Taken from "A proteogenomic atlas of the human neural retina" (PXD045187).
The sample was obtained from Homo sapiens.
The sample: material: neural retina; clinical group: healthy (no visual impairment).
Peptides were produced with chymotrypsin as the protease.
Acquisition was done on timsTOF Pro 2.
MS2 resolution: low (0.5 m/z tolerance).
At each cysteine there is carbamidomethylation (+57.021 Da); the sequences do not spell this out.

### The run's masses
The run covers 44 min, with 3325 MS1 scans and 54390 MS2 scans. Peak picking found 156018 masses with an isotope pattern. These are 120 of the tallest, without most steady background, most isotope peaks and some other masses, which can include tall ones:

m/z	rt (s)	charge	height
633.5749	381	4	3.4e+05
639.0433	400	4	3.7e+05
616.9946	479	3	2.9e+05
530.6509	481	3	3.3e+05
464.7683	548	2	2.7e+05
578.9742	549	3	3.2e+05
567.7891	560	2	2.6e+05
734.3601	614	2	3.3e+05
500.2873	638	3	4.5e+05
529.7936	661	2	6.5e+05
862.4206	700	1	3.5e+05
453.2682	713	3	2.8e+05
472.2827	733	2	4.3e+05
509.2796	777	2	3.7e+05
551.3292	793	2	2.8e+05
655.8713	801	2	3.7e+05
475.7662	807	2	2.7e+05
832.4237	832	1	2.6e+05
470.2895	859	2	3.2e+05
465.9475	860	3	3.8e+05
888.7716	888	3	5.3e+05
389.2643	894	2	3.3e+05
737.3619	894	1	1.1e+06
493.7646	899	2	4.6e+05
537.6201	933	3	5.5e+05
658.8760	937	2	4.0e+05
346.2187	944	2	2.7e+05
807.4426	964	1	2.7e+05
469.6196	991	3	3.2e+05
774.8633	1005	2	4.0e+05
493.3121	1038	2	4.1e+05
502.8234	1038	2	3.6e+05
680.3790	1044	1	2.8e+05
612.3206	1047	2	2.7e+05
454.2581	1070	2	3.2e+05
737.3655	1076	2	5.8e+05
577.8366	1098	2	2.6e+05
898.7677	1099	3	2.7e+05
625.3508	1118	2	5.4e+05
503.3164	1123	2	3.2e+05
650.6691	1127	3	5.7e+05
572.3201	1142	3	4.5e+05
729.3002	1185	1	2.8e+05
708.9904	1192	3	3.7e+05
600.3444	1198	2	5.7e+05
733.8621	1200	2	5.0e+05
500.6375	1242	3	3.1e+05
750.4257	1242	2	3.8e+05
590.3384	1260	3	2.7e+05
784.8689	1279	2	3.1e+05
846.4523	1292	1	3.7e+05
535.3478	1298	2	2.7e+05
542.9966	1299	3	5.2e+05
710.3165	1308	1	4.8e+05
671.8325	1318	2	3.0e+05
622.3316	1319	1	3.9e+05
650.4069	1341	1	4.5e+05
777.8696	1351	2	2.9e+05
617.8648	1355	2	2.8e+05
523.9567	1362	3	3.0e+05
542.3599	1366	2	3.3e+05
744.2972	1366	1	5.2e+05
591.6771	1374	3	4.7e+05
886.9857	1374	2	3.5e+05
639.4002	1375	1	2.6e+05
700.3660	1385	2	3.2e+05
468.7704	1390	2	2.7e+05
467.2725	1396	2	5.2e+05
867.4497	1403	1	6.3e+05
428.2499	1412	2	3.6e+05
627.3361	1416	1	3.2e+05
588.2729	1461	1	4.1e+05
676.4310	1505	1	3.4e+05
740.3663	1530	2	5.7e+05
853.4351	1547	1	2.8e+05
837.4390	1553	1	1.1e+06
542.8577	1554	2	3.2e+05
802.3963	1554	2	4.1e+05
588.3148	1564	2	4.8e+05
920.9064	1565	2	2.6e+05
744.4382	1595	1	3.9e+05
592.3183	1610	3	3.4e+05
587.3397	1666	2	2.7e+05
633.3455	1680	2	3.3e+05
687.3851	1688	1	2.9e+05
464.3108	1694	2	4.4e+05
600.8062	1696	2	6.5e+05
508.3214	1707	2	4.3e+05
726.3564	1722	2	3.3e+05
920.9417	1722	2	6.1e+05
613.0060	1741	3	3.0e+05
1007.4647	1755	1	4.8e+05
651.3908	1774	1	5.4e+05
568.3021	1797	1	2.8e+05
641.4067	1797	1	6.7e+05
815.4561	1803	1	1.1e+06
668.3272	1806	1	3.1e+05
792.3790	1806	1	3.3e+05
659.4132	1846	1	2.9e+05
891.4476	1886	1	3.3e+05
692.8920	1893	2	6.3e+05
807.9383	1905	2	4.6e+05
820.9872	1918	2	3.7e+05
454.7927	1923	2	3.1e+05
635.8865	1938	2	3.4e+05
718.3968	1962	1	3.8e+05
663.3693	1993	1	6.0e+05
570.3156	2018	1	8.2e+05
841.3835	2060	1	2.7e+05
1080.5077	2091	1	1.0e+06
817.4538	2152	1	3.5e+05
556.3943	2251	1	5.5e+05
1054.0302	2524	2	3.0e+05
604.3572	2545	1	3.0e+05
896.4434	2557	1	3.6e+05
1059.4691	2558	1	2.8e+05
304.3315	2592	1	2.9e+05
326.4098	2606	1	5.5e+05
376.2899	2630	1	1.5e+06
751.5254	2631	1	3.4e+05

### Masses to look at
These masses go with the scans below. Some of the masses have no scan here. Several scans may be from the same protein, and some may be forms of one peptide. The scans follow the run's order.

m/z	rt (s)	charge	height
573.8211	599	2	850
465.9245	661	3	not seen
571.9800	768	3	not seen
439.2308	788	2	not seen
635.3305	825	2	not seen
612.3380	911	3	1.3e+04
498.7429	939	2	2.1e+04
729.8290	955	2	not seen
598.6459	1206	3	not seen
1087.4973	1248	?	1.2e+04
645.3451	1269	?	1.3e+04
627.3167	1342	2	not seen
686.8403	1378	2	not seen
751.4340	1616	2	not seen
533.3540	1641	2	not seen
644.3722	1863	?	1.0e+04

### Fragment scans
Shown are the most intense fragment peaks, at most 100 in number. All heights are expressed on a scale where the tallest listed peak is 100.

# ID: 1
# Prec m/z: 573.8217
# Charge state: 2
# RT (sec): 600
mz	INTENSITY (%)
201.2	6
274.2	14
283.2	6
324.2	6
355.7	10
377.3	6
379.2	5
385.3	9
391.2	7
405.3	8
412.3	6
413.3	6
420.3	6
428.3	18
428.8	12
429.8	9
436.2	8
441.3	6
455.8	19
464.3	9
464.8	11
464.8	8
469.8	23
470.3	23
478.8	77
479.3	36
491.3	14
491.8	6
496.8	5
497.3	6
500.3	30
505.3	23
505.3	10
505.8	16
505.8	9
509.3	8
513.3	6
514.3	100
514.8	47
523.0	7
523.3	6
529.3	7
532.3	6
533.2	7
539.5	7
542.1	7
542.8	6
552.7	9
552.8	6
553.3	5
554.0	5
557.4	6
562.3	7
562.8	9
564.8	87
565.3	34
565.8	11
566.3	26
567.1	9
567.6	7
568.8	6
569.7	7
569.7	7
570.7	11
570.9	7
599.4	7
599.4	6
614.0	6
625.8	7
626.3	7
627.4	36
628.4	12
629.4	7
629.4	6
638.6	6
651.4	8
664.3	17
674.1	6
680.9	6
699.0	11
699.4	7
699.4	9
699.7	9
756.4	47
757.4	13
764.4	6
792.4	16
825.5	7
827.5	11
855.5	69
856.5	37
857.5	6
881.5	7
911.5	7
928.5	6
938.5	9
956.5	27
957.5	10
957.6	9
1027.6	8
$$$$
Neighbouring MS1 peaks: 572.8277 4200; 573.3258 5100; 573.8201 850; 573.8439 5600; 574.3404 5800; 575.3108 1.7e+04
ID: AGKKEIEVTAT
Probability correct: 98%
Source protein: Isoform 3 of Microtubule-associated protein 4 (MAP4, P27816-3)
Peak identities:
mz,ion
274.2,y3-H2O
385.3,b4
391.2,y4
428.3,b8++
478.8,b9++
497.3,b5-NH3
514.3,b5
564.8,parent-H2O++
599.4,a6
627.4,b6
628.4,b6 iso1
756.4,b7
757.4,b7 iso1
827.5,a8
855.5,b8
856.5,b8 iso1
928.5,a9
938.5,b9-H2O
956.5,b9
957.5,b9 iso1
1027.6,b10

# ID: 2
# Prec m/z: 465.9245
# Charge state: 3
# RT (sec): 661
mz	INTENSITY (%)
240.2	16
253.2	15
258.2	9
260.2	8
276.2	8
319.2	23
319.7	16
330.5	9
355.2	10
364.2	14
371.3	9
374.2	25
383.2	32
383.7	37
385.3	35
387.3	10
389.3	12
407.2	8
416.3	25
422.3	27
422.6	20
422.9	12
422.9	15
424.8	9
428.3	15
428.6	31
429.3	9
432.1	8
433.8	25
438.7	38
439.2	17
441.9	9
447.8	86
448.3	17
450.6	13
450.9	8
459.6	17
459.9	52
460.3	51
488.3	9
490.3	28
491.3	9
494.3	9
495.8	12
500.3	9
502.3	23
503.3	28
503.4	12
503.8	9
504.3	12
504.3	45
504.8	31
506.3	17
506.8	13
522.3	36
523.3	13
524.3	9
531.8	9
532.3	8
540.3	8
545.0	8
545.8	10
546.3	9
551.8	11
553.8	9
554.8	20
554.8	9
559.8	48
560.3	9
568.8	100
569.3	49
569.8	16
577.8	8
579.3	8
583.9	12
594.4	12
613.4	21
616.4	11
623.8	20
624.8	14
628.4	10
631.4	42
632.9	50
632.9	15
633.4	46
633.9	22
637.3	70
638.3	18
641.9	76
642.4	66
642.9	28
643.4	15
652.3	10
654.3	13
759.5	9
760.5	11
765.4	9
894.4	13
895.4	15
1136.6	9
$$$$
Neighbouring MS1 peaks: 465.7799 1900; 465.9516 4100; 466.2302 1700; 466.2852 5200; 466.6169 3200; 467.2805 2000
ID: IRDHDKELEKL
Probability correct: 99%
Source protein: Isoform 3 of Microtubule-associated protein 4 (MAP4, P27816-3)
Peak identities:
mz,ion
260.2,y2
319.2,b5++
371.3,y3-H2O or y6-H2O++
383.2,b6++
385.3,b3
389.3,y3
428.6,y10+++
438.7,b7-H2O++
447.8,b7++
459.9,parent-H2O+++
502.3,y4
504.3,b8++
506.3,y8++
522.3,b4
523.3,b4 iso1
559.8,b9-H2O++
568.8,b9++
631.4,y5
632.9,b10++
637.3,b5
638.3,b5 iso1
641.9,y10++
759.5,y6
765.4,b6
894.4,b7
1136.6,b9

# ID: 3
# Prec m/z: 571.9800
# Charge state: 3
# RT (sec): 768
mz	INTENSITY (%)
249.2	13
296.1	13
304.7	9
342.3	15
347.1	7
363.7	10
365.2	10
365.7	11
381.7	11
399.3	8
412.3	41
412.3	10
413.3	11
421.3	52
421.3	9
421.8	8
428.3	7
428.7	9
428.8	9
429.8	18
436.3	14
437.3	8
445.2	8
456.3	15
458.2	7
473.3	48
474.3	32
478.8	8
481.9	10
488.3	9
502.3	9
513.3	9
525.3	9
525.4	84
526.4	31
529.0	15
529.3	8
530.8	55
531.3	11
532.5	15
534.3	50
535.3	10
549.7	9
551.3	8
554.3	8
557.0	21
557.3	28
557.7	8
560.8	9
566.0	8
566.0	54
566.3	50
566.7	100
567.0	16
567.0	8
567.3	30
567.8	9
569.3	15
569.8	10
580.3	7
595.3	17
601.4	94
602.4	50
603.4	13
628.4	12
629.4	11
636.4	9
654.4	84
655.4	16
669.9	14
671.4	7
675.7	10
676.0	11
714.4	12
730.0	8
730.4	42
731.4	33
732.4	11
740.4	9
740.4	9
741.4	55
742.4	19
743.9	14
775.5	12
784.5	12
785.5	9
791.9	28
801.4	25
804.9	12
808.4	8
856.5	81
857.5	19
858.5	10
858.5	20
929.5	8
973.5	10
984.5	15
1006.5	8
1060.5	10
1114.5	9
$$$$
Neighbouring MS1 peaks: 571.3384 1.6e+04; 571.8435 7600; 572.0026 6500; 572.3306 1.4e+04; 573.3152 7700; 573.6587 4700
ID: ARAIIESDQEQGRKL
Probability correct: 99%
Source protein: Secernin-1 (SCRN1, Q12765)
Peak identities:
mz,ion
399.3,y3-NH3
412.3,b4
428.7,b8++
429.8,y7++
456.3,y4-NH3
473.3,y4
525.4,b5
526.4,b5 iso1
530.8,y9++
557.3,b10++
566.0,parent-H2O+++
595.3,y10++
601.4,y5
602.4,y5 iso1
636.4,b6-H2O
654.4,b6
655.4,b6 iso1
730.4,y6
741.4,b7
742.4,b7 iso1
743.9,y13++
791.9,b14++
856.5,b8
857.5,b8 iso1
858.5,y7
973.5,y8
984.5,b9
1060.5,y9

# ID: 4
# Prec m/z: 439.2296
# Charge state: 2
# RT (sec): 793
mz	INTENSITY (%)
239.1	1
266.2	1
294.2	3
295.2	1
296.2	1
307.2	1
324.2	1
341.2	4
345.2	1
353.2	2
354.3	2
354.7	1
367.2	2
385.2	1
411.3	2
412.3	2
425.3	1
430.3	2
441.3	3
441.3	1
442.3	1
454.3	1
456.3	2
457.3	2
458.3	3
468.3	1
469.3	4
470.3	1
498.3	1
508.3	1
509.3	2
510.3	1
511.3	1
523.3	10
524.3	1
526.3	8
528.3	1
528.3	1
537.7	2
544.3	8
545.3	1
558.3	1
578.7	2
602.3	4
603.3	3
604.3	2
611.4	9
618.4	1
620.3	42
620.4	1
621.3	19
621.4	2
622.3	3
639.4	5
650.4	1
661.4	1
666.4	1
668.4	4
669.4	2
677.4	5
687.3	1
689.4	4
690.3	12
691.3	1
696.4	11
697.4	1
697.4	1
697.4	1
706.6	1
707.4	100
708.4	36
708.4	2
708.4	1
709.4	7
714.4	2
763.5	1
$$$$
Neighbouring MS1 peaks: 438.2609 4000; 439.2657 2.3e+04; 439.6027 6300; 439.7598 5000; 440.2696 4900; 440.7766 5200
ID: GISPRGAGY
Probability correct: 99%
Source protein: Serine/threonine-protein phosphatase 2A catalytic subunit alpha isoform (PPP2CA, P67775) (or a close relative)
Peak identities:
mz,ion
354.3,y7++
523.3,y5
524.3,y5 iso1
602.3,y6-H2O
611.4,a7
620.3,y6
639.4,b7
668.4,a8
689.4,y7-H2O
690.3,y7-NH3
691.3,y7-NH3 iso1
696.4,b8
697.4,b8 iso1
707.4,y7
708.4,y7 iso1

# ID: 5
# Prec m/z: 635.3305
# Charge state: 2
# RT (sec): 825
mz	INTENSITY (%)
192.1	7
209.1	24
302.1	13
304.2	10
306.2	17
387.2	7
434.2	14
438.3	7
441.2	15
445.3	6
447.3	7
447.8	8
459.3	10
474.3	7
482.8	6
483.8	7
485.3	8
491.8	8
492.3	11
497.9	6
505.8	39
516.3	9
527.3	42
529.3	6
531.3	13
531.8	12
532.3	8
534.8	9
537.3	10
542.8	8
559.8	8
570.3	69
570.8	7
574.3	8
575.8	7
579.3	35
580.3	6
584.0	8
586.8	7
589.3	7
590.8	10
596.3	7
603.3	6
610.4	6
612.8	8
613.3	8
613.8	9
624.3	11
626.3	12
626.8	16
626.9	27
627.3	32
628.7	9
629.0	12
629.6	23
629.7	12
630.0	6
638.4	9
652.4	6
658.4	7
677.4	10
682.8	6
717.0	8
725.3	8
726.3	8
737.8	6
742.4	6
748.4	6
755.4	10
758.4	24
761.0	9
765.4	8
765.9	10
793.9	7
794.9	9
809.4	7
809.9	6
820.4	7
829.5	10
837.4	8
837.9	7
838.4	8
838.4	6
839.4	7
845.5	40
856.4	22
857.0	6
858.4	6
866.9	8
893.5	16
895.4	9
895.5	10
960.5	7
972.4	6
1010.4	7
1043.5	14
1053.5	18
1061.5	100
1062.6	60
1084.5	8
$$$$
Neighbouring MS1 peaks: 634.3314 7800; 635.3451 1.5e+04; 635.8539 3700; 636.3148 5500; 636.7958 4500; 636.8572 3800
ID: AHPAPIIEHSPT
Probability correct: 99%
Source protein: Isoform 3 of Microtubule-associated protein 4 (MAP4, P27816-3)
Peak identities:
mz,ion
209.1,b2
304.2,y3
306.2,b3
441.2,y4
447.3,y8++
474.3,b5
482.8,y9++
527.3,b10++
531.3,y10++
570.3,y5
626.3,parent-H2O++
627.3,parent-NH3++
829.5,b8
893.5,y8
1043.5,y10-H2O
1053.5,b10
1061.5,y10
1062.6,y10 iso1

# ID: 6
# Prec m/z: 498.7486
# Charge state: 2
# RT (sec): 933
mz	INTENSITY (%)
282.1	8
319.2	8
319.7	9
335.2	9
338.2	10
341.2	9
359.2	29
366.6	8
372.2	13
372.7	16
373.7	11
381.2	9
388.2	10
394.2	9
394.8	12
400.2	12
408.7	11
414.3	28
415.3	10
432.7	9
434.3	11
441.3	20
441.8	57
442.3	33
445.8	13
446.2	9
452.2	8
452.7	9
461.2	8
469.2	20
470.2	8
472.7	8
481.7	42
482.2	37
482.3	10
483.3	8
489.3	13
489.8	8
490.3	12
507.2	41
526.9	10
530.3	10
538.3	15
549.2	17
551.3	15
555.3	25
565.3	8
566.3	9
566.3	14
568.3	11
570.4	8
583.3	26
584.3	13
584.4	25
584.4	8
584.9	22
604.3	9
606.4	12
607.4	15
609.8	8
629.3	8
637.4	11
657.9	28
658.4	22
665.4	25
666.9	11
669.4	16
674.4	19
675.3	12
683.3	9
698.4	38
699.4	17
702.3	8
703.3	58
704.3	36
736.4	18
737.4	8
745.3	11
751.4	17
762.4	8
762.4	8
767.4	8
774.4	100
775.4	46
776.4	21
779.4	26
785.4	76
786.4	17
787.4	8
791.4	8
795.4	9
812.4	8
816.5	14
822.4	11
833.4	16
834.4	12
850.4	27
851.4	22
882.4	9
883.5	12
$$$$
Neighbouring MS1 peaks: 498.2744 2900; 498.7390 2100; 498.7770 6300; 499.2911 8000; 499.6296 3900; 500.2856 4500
ID: NPSFHPVAQ
Probability correct: 99%
Source protein: Isoform 3 of Microtubule-associated protein 4 (MAP4, P27816-3)
Peak identities:
mz,ion
282.1,b3-NH3
414.3,y4
415.3,y4 iso1
441.8,y8++
446.2,b4
489.8,parent-H2O++
551.3,y5
565.3,b5-H2O
566.3,b5-NH3
583.3,b5
584.3,b5 iso1
698.4,y6
699.4,y6 iso1
762.4,b7-NH3
767.4,y7-H2O
779.4,b7
785.4,y7
786.4,y7 iso1
833.4,b8-NH3
850.4,b8
882.4,y8

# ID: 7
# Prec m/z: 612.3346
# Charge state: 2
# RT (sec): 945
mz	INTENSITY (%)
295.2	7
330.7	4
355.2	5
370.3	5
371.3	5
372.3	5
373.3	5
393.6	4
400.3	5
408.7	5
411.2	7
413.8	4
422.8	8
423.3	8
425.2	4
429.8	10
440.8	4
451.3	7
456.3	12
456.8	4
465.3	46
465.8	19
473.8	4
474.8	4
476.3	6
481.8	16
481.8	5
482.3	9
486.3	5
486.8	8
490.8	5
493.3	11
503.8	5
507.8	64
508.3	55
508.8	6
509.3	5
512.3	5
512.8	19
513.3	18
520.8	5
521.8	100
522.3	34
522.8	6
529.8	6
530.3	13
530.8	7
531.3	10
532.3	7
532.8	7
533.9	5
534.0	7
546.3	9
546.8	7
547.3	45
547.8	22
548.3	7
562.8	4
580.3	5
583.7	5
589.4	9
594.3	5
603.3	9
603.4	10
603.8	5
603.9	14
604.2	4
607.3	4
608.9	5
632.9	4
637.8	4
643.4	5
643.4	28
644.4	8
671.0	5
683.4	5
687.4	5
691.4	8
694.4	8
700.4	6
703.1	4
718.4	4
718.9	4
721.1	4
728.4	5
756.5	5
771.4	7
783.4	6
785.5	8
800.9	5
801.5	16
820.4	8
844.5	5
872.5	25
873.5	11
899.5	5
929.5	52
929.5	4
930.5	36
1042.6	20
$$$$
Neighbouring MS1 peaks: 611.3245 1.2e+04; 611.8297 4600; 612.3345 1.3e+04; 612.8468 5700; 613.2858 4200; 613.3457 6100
ID: SGKKELGTAGLY
Probability correct: 99%
Source protein: Isoform 3 of Microtubule-associated protein 4 (MAP4, P27816-3)
Peak identities:
mz,ion
295.2,y2
423.3,y4
465.3,b10++
512.3,b5-H2O
513.3,b5-NH3
521.8,b11++
530.3,b5
603.4,parent-H2O++
643.4,b6
644.4,b6 iso1
683.4,b7-NH3
694.4,y7
700.4,b7
783.4,b8-H2O
801.5,b8
872.5,b9
873.5,b9 iso1
929.5,b10
1042.6,b11

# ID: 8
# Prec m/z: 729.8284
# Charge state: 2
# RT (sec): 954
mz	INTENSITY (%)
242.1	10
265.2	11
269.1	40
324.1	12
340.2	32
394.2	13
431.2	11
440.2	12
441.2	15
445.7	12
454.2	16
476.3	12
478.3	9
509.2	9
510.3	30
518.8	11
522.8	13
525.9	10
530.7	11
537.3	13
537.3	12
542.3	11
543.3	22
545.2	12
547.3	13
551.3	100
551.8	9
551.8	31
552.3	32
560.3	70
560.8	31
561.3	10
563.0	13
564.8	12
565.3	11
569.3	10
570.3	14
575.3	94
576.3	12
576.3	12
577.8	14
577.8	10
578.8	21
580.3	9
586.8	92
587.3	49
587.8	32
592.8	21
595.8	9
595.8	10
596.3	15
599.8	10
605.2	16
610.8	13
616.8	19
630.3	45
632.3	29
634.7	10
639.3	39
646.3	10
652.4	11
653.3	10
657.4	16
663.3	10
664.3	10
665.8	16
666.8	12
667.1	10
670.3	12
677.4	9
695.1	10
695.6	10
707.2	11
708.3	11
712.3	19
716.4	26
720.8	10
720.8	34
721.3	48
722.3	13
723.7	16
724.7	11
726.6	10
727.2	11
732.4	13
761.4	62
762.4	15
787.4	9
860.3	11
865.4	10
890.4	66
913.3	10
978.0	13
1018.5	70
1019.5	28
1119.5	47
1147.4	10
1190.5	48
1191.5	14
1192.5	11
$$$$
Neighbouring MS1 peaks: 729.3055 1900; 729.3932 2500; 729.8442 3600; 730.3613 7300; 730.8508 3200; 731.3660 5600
ID: RSMTVGEEQTASY
Probability correct: 99%
Source protein: Isoform 3 of Microtubule-associated protein 4 (MAP4, P27816-3)
Peak identities:
mz,ion
269.1,y2
340.2,y3
441.2,y4
476.3,b4
547.3,a5
560.3,b10++
569.3,y5
575.3,b5
576.3,b5 iso1
632.3,b6
639.3,b12++
720.8,parent-H2O++
761.4,b7
762.4,b7 iso1
890.4,b8
1018.5,b9
1019.5,b9 iso1
1119.5,b10
1190.5,b11
1191.5,b11 iso1

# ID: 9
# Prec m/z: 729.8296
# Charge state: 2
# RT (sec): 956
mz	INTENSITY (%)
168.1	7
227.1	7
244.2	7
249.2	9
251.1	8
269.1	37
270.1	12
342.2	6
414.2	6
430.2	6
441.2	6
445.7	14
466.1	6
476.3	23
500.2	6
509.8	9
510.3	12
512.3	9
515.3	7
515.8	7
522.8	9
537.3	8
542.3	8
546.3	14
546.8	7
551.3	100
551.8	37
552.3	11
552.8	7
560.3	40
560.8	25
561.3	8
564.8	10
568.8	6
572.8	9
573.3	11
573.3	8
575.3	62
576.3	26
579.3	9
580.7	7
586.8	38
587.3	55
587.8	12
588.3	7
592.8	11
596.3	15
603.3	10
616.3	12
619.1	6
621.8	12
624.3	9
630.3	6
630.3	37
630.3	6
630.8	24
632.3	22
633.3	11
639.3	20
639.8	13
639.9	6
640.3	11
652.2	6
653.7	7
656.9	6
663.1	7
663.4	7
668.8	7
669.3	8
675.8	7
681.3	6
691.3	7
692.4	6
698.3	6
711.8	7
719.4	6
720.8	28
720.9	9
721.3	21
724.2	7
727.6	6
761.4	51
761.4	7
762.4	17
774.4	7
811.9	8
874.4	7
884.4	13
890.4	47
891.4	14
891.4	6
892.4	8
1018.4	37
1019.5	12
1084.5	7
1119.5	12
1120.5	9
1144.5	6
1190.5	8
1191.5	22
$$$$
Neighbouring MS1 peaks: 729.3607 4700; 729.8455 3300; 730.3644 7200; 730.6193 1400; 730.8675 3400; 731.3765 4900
Same precursor as scan 8 and at about the same time. The peaks in common include scan 8's b8, b9, b10, b10++, b11, b12++, y2 and y4.
ID: RSMTVGEEQTASY
Probability correct: 99%
Source protein: Isoform 3 of Microtubule-associated protein 4 (MAP4, P27816-3)
Peak identities:
mz,ion
227.1,b2-NH3
244.2,b2
251.1,y2-H2O
269.1,y2
441.2,y4
445.7,b8++
476.3,b4
509.8,b9++
551.3,y5-H2O or b10-H2O++
560.3,b10++
575.3,b5
576.3,b5 iso1
632.3,b6
633.3,b6 iso1
639.3,b12++
681.3,y6-NH3
698.3,y6
720.8,parent-H2O++
761.4,b7
884.4,y8
890.4,b8
891.4,b8 iso1
1018.4,b9
1019.5,b9 iso1
1084.5,y10
1119.5,b10
1120.5,b10 iso1
1190.5,b11

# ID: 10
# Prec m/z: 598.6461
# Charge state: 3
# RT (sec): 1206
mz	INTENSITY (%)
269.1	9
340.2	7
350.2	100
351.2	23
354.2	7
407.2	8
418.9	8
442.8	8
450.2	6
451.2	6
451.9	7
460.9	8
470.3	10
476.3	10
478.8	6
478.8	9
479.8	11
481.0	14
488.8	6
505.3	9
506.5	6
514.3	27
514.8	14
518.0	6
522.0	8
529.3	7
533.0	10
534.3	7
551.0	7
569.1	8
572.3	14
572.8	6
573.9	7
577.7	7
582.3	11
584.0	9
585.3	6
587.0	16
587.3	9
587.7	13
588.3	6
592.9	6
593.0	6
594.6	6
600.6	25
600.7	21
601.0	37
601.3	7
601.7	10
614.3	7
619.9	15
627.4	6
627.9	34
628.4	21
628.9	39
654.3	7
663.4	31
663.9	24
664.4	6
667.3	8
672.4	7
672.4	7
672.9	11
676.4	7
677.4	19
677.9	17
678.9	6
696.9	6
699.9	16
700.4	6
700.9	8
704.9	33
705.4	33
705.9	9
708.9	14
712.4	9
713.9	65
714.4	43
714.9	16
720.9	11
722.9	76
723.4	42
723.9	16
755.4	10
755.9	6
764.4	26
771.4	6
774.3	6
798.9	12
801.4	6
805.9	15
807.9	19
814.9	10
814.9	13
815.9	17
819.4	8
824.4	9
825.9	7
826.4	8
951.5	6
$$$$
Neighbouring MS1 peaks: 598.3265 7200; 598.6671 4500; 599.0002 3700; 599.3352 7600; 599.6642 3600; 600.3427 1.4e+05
ID: AGKKEIEVTATQSTPSF
Probability correct: 99%
Source protein: Isoform 3 of Microtubule-associated protein 4 (MAP4, P27816-3)
Peak identities:
mz,ion
350.2,y3
351.2,y3 iso1
478.8,b9++
514.3,b5 or b10++
627.4,b6
628.9,b12++
663.4,b13-H2O++
672.4,b13++
713.9,b14-H2O++
722.9,b14++
771.4,b15++
814.9,b16++

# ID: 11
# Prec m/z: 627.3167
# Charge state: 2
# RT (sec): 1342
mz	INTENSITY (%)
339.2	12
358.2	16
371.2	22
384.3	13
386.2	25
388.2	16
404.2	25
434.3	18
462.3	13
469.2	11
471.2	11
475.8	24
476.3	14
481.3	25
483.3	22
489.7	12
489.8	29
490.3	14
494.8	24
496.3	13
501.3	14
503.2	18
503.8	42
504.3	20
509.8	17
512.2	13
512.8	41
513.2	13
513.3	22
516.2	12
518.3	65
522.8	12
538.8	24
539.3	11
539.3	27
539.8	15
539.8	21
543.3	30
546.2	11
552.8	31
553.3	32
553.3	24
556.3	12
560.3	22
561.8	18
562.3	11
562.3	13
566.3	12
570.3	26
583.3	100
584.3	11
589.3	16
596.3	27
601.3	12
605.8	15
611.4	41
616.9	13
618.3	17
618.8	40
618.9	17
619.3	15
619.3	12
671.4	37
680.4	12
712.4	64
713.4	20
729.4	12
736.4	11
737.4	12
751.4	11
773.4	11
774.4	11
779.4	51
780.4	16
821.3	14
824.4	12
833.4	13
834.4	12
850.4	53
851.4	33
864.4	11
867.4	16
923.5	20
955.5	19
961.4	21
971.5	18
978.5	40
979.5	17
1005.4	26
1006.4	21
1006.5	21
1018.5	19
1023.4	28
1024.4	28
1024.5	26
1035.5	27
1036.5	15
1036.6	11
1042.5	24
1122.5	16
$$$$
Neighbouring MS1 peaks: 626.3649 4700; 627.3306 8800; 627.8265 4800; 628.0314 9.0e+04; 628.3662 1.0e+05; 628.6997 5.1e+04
Against scan 6, the neutral mass is about 257.14 Da heavier. Recurring here: scan 6's b5, b7 and b8. Shifted by that mass: that scan's y4 to 671.4 (y7 here), y6 to 955.5 (y9 here), y7 to 1042.5 (y10 here).
ID: NPSFHPVAQGSL
Probability correct: 99%
Source protein: Isoform 3 of Microtubule-associated protein 4 (MAP4, P27816-3)
Peak identities:
mz,ion
386.2,y4-H2O
404.2,y4
518.3,b10++
556.3,y6-H2O
566.3,b5-NH3
583.3,b5
584.3,b5 iso1
618.3,parent-H2O++
671.4,y7
680.4,b6
779.4,b7
780.4,b7 iso1
833.4,b8-NH3
850.4,b8
851.4,b8 iso1
955.5,y9
961.4,b9-NH3
978.5,b9
979.5,b9 iso1
1018.5,b10-NH3
1035.5,b10
1036.5,b10 iso1
1042.5,y10
1122.5,b11

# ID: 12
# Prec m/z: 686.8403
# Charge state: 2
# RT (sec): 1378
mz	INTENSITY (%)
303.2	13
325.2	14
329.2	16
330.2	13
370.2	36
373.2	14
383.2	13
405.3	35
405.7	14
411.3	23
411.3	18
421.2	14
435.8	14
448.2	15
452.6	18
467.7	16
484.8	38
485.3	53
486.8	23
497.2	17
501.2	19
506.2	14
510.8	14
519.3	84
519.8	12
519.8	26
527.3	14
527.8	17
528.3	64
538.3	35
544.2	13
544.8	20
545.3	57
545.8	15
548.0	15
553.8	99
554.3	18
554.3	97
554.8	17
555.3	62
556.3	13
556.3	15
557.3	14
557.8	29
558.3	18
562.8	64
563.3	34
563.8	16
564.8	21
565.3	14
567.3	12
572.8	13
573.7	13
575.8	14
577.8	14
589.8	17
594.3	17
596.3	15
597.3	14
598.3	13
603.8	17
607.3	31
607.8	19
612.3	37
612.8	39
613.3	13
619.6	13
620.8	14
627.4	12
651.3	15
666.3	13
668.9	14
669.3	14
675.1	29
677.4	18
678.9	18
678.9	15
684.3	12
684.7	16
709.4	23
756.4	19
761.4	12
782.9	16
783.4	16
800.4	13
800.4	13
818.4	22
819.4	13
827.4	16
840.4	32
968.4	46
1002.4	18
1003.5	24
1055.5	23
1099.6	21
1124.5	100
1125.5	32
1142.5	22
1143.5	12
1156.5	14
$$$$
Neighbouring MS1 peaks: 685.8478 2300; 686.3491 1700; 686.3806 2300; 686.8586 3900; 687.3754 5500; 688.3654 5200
ID: AAGGLGQGGGGGQSSVL
Probability correct: 99%
Source protein: Zinc finger CCCH domain-containing protein 4 (ZC3H4, Q9UPT8)
Peak identities:
mz,ion
370.2,b5
405.3,y4
527.3,a7
538.3,b7-NH3
594.3,b8-H2O
612.3,b8
651.3,b9-H2O
669.3,b9
761.4,y9
783.4,b11
800.4,y10-H2O
818.4,y10
819.4,y10 iso1
840.4,b12
968.4,b13
1003.5,y12
1055.5,b14
1099.6,y13-NH3
1124.5,b15-H2O
1125.5,b15-H2O iso1
1142.5,b15
1143.5,b15 iso1
1156.5,y14-NH3

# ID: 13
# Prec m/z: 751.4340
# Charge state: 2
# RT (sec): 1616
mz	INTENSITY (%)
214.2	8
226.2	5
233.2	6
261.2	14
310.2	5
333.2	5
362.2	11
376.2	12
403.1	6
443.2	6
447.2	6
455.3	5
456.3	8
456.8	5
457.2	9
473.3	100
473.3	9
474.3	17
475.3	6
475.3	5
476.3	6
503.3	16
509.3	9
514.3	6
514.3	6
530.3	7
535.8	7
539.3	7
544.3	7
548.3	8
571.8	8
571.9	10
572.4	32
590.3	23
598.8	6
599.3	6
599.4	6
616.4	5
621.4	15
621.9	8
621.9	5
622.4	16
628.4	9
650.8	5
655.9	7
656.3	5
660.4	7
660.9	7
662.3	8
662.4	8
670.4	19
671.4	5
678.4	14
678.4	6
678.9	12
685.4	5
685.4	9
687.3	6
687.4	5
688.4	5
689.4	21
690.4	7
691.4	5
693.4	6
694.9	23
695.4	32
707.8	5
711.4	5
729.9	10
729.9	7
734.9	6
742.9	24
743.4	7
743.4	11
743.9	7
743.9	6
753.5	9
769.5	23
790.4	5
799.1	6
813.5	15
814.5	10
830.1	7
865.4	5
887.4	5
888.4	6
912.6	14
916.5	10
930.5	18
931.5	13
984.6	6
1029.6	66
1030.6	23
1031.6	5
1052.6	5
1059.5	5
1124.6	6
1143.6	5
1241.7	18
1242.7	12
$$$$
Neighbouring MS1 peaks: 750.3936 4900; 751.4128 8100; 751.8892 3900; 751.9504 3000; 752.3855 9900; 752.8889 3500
ID: IFVDDVKLVPKTQ
Probability correct: 99%
Source protein: Secernin-1 (SCRN1, Q12765)
Peak identities:
mz,ion
233.2,a2
261.2,b2
376.2,y3
447.2,a4
455.3,y4-H2O
456.3,y4-NH3
457.2,b4-H2O
473.3,y4
475.3,b4
514.3,y9++
571.9,y10++
572.4,y5
590.3,b5
621.4,y11++
678.4,b12++
685.4,y6
689.4,b6
690.4,b6 iso1
694.9,y12++
813.5,y7
912.6,y8 or b8-H2O
930.5,b8
931.5,b8 iso1
1029.6,b9
1030.6,b9 iso1
1124.6,y10-H2O
1241.7,y11
1242.7,y11 iso1

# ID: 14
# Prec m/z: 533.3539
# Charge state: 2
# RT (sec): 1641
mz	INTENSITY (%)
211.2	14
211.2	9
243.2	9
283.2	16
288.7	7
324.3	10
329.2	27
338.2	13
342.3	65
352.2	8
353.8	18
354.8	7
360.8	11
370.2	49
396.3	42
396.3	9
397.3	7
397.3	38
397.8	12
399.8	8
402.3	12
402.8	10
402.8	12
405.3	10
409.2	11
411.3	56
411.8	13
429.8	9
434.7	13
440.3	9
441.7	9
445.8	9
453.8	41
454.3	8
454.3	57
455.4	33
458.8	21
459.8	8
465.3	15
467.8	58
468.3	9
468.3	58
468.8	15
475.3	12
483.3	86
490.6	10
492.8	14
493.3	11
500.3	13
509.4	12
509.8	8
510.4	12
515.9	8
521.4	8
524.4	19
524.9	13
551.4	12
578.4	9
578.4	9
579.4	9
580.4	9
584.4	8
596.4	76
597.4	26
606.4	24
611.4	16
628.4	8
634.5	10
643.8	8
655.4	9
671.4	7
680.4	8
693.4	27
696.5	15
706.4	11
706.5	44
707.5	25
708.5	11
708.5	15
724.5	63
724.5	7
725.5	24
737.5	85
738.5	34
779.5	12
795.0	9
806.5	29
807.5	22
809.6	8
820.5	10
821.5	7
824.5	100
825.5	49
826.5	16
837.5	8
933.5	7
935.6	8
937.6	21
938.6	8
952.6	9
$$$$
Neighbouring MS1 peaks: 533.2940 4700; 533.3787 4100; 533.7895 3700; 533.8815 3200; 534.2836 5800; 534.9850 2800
ID: KLSPGKLPIL
Probability correct: 99%
Source protein: Isoform 3 of Microtubule-associated protein 4 (MAP4, P27816-3)
Peak identities:
mz,ion
324.3,y3-H2O
329.2,b3
342.3,y3
409.2,b4-NH3
411.3,b8++
455.4,y4
465.3,b5-H2O
467.8,b9++
483.3,b5
524.4,parent-H2O++
611.4,b6
706.5,b7-H2O
724.5,b7
737.5,y7
738.5,y7 iso1
806.5,y8-H2O
821.5,b8
824.5,y8
825.5,y8 iso1
937.6,y9
938.6,y9 iso1

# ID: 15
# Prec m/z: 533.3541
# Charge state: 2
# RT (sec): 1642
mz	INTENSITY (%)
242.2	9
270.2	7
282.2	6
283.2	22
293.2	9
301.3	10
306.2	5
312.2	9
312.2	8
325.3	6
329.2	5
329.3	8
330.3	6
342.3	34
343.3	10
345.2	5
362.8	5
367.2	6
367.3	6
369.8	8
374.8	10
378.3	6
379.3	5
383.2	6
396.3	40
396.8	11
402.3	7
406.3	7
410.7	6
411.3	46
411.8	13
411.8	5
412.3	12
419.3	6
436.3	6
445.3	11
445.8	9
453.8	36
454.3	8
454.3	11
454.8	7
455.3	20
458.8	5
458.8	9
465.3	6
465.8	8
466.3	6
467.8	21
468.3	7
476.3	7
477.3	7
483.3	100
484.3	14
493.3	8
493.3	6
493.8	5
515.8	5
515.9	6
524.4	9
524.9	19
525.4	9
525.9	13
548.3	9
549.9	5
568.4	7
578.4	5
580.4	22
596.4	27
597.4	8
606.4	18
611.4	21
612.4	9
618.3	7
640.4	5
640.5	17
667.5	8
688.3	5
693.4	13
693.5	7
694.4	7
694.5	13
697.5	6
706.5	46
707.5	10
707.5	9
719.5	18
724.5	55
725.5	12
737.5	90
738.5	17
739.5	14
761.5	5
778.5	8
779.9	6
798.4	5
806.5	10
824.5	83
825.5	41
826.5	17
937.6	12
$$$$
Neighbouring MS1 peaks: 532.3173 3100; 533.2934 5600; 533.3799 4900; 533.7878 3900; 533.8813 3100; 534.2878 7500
Same precursor as scan 14 and at about the same time. The peaks in common include scan 14's b6, b7, b8++, y3, y4, y7, y8 and y9.
ID: KLSPGKLPIL
Probability correct: 99%
Source protein: Isoform 3 of Microtubule-associated protein 4 (MAP4, P27816-3)
Peak identities:
mz,ion
242.2,b2
301.3,a3
312.2,b3-NH3
329.3,b3
342.3,y3
411.3,b8++
455.3,y4
465.3,b5-H2O
466.3,b5-NH3
483.3,b5
484.3,b5 iso1
524.4,parent-H2O++
611.4,b6
612.4,b6 iso1
640.5,y6
706.5,b7-H2O
724.5,b7
725.5,b7 iso1
737.5,y7
738.5,y7 iso1
806.5,y8-H2O
824.5,y8
825.5,y8 iso1
937.6,y9

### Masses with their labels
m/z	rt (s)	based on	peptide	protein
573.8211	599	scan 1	AGKKEIEVTAT	MAP4
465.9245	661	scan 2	IRDHDKELEKL	MAP4
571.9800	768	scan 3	ARAIIESDQEQGRKL	SCRN1
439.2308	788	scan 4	GISPRGAGY	PPP2CA (or a close relative)
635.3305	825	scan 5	AHPAPIIEHSPT	MAP4
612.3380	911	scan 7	SGKKELGTAGLY	MAP4
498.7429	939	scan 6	NPSFHPVAQ	MAP4
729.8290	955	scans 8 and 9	RSMTVGEEQTASY	MAP4
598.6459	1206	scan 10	AGKKEIEVTATQSTPSF	MAP4
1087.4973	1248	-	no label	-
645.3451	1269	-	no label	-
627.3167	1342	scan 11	NPSFHPVAQGSL	MAP4
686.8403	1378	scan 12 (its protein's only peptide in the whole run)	AAGGLGQGGGGGQSSVL	ZC3H4 (rests on one peptide)
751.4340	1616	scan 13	IFVDDVKLVPKTQ	SCRN1
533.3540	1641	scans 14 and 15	KLSPGKLPIL	MAP4
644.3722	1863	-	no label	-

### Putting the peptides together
- Scans 1, 2, 5, 6, 7, 8, 9, 10, 11, 14 and 15: 9 peptides of Isoform 3 of Microtubule-associated protein 4 (MAP4, P27816-3). These scans cover residues 185-196, 238-249, 269-279, 355-377, 408-419 and 465-481 of its 539 residues.
- Scans 3 and 13: 2 peptides of Secernin-1 (SCRN1, Q12765). These scans cover residues 309-321 and 354-368 of its 414 residues.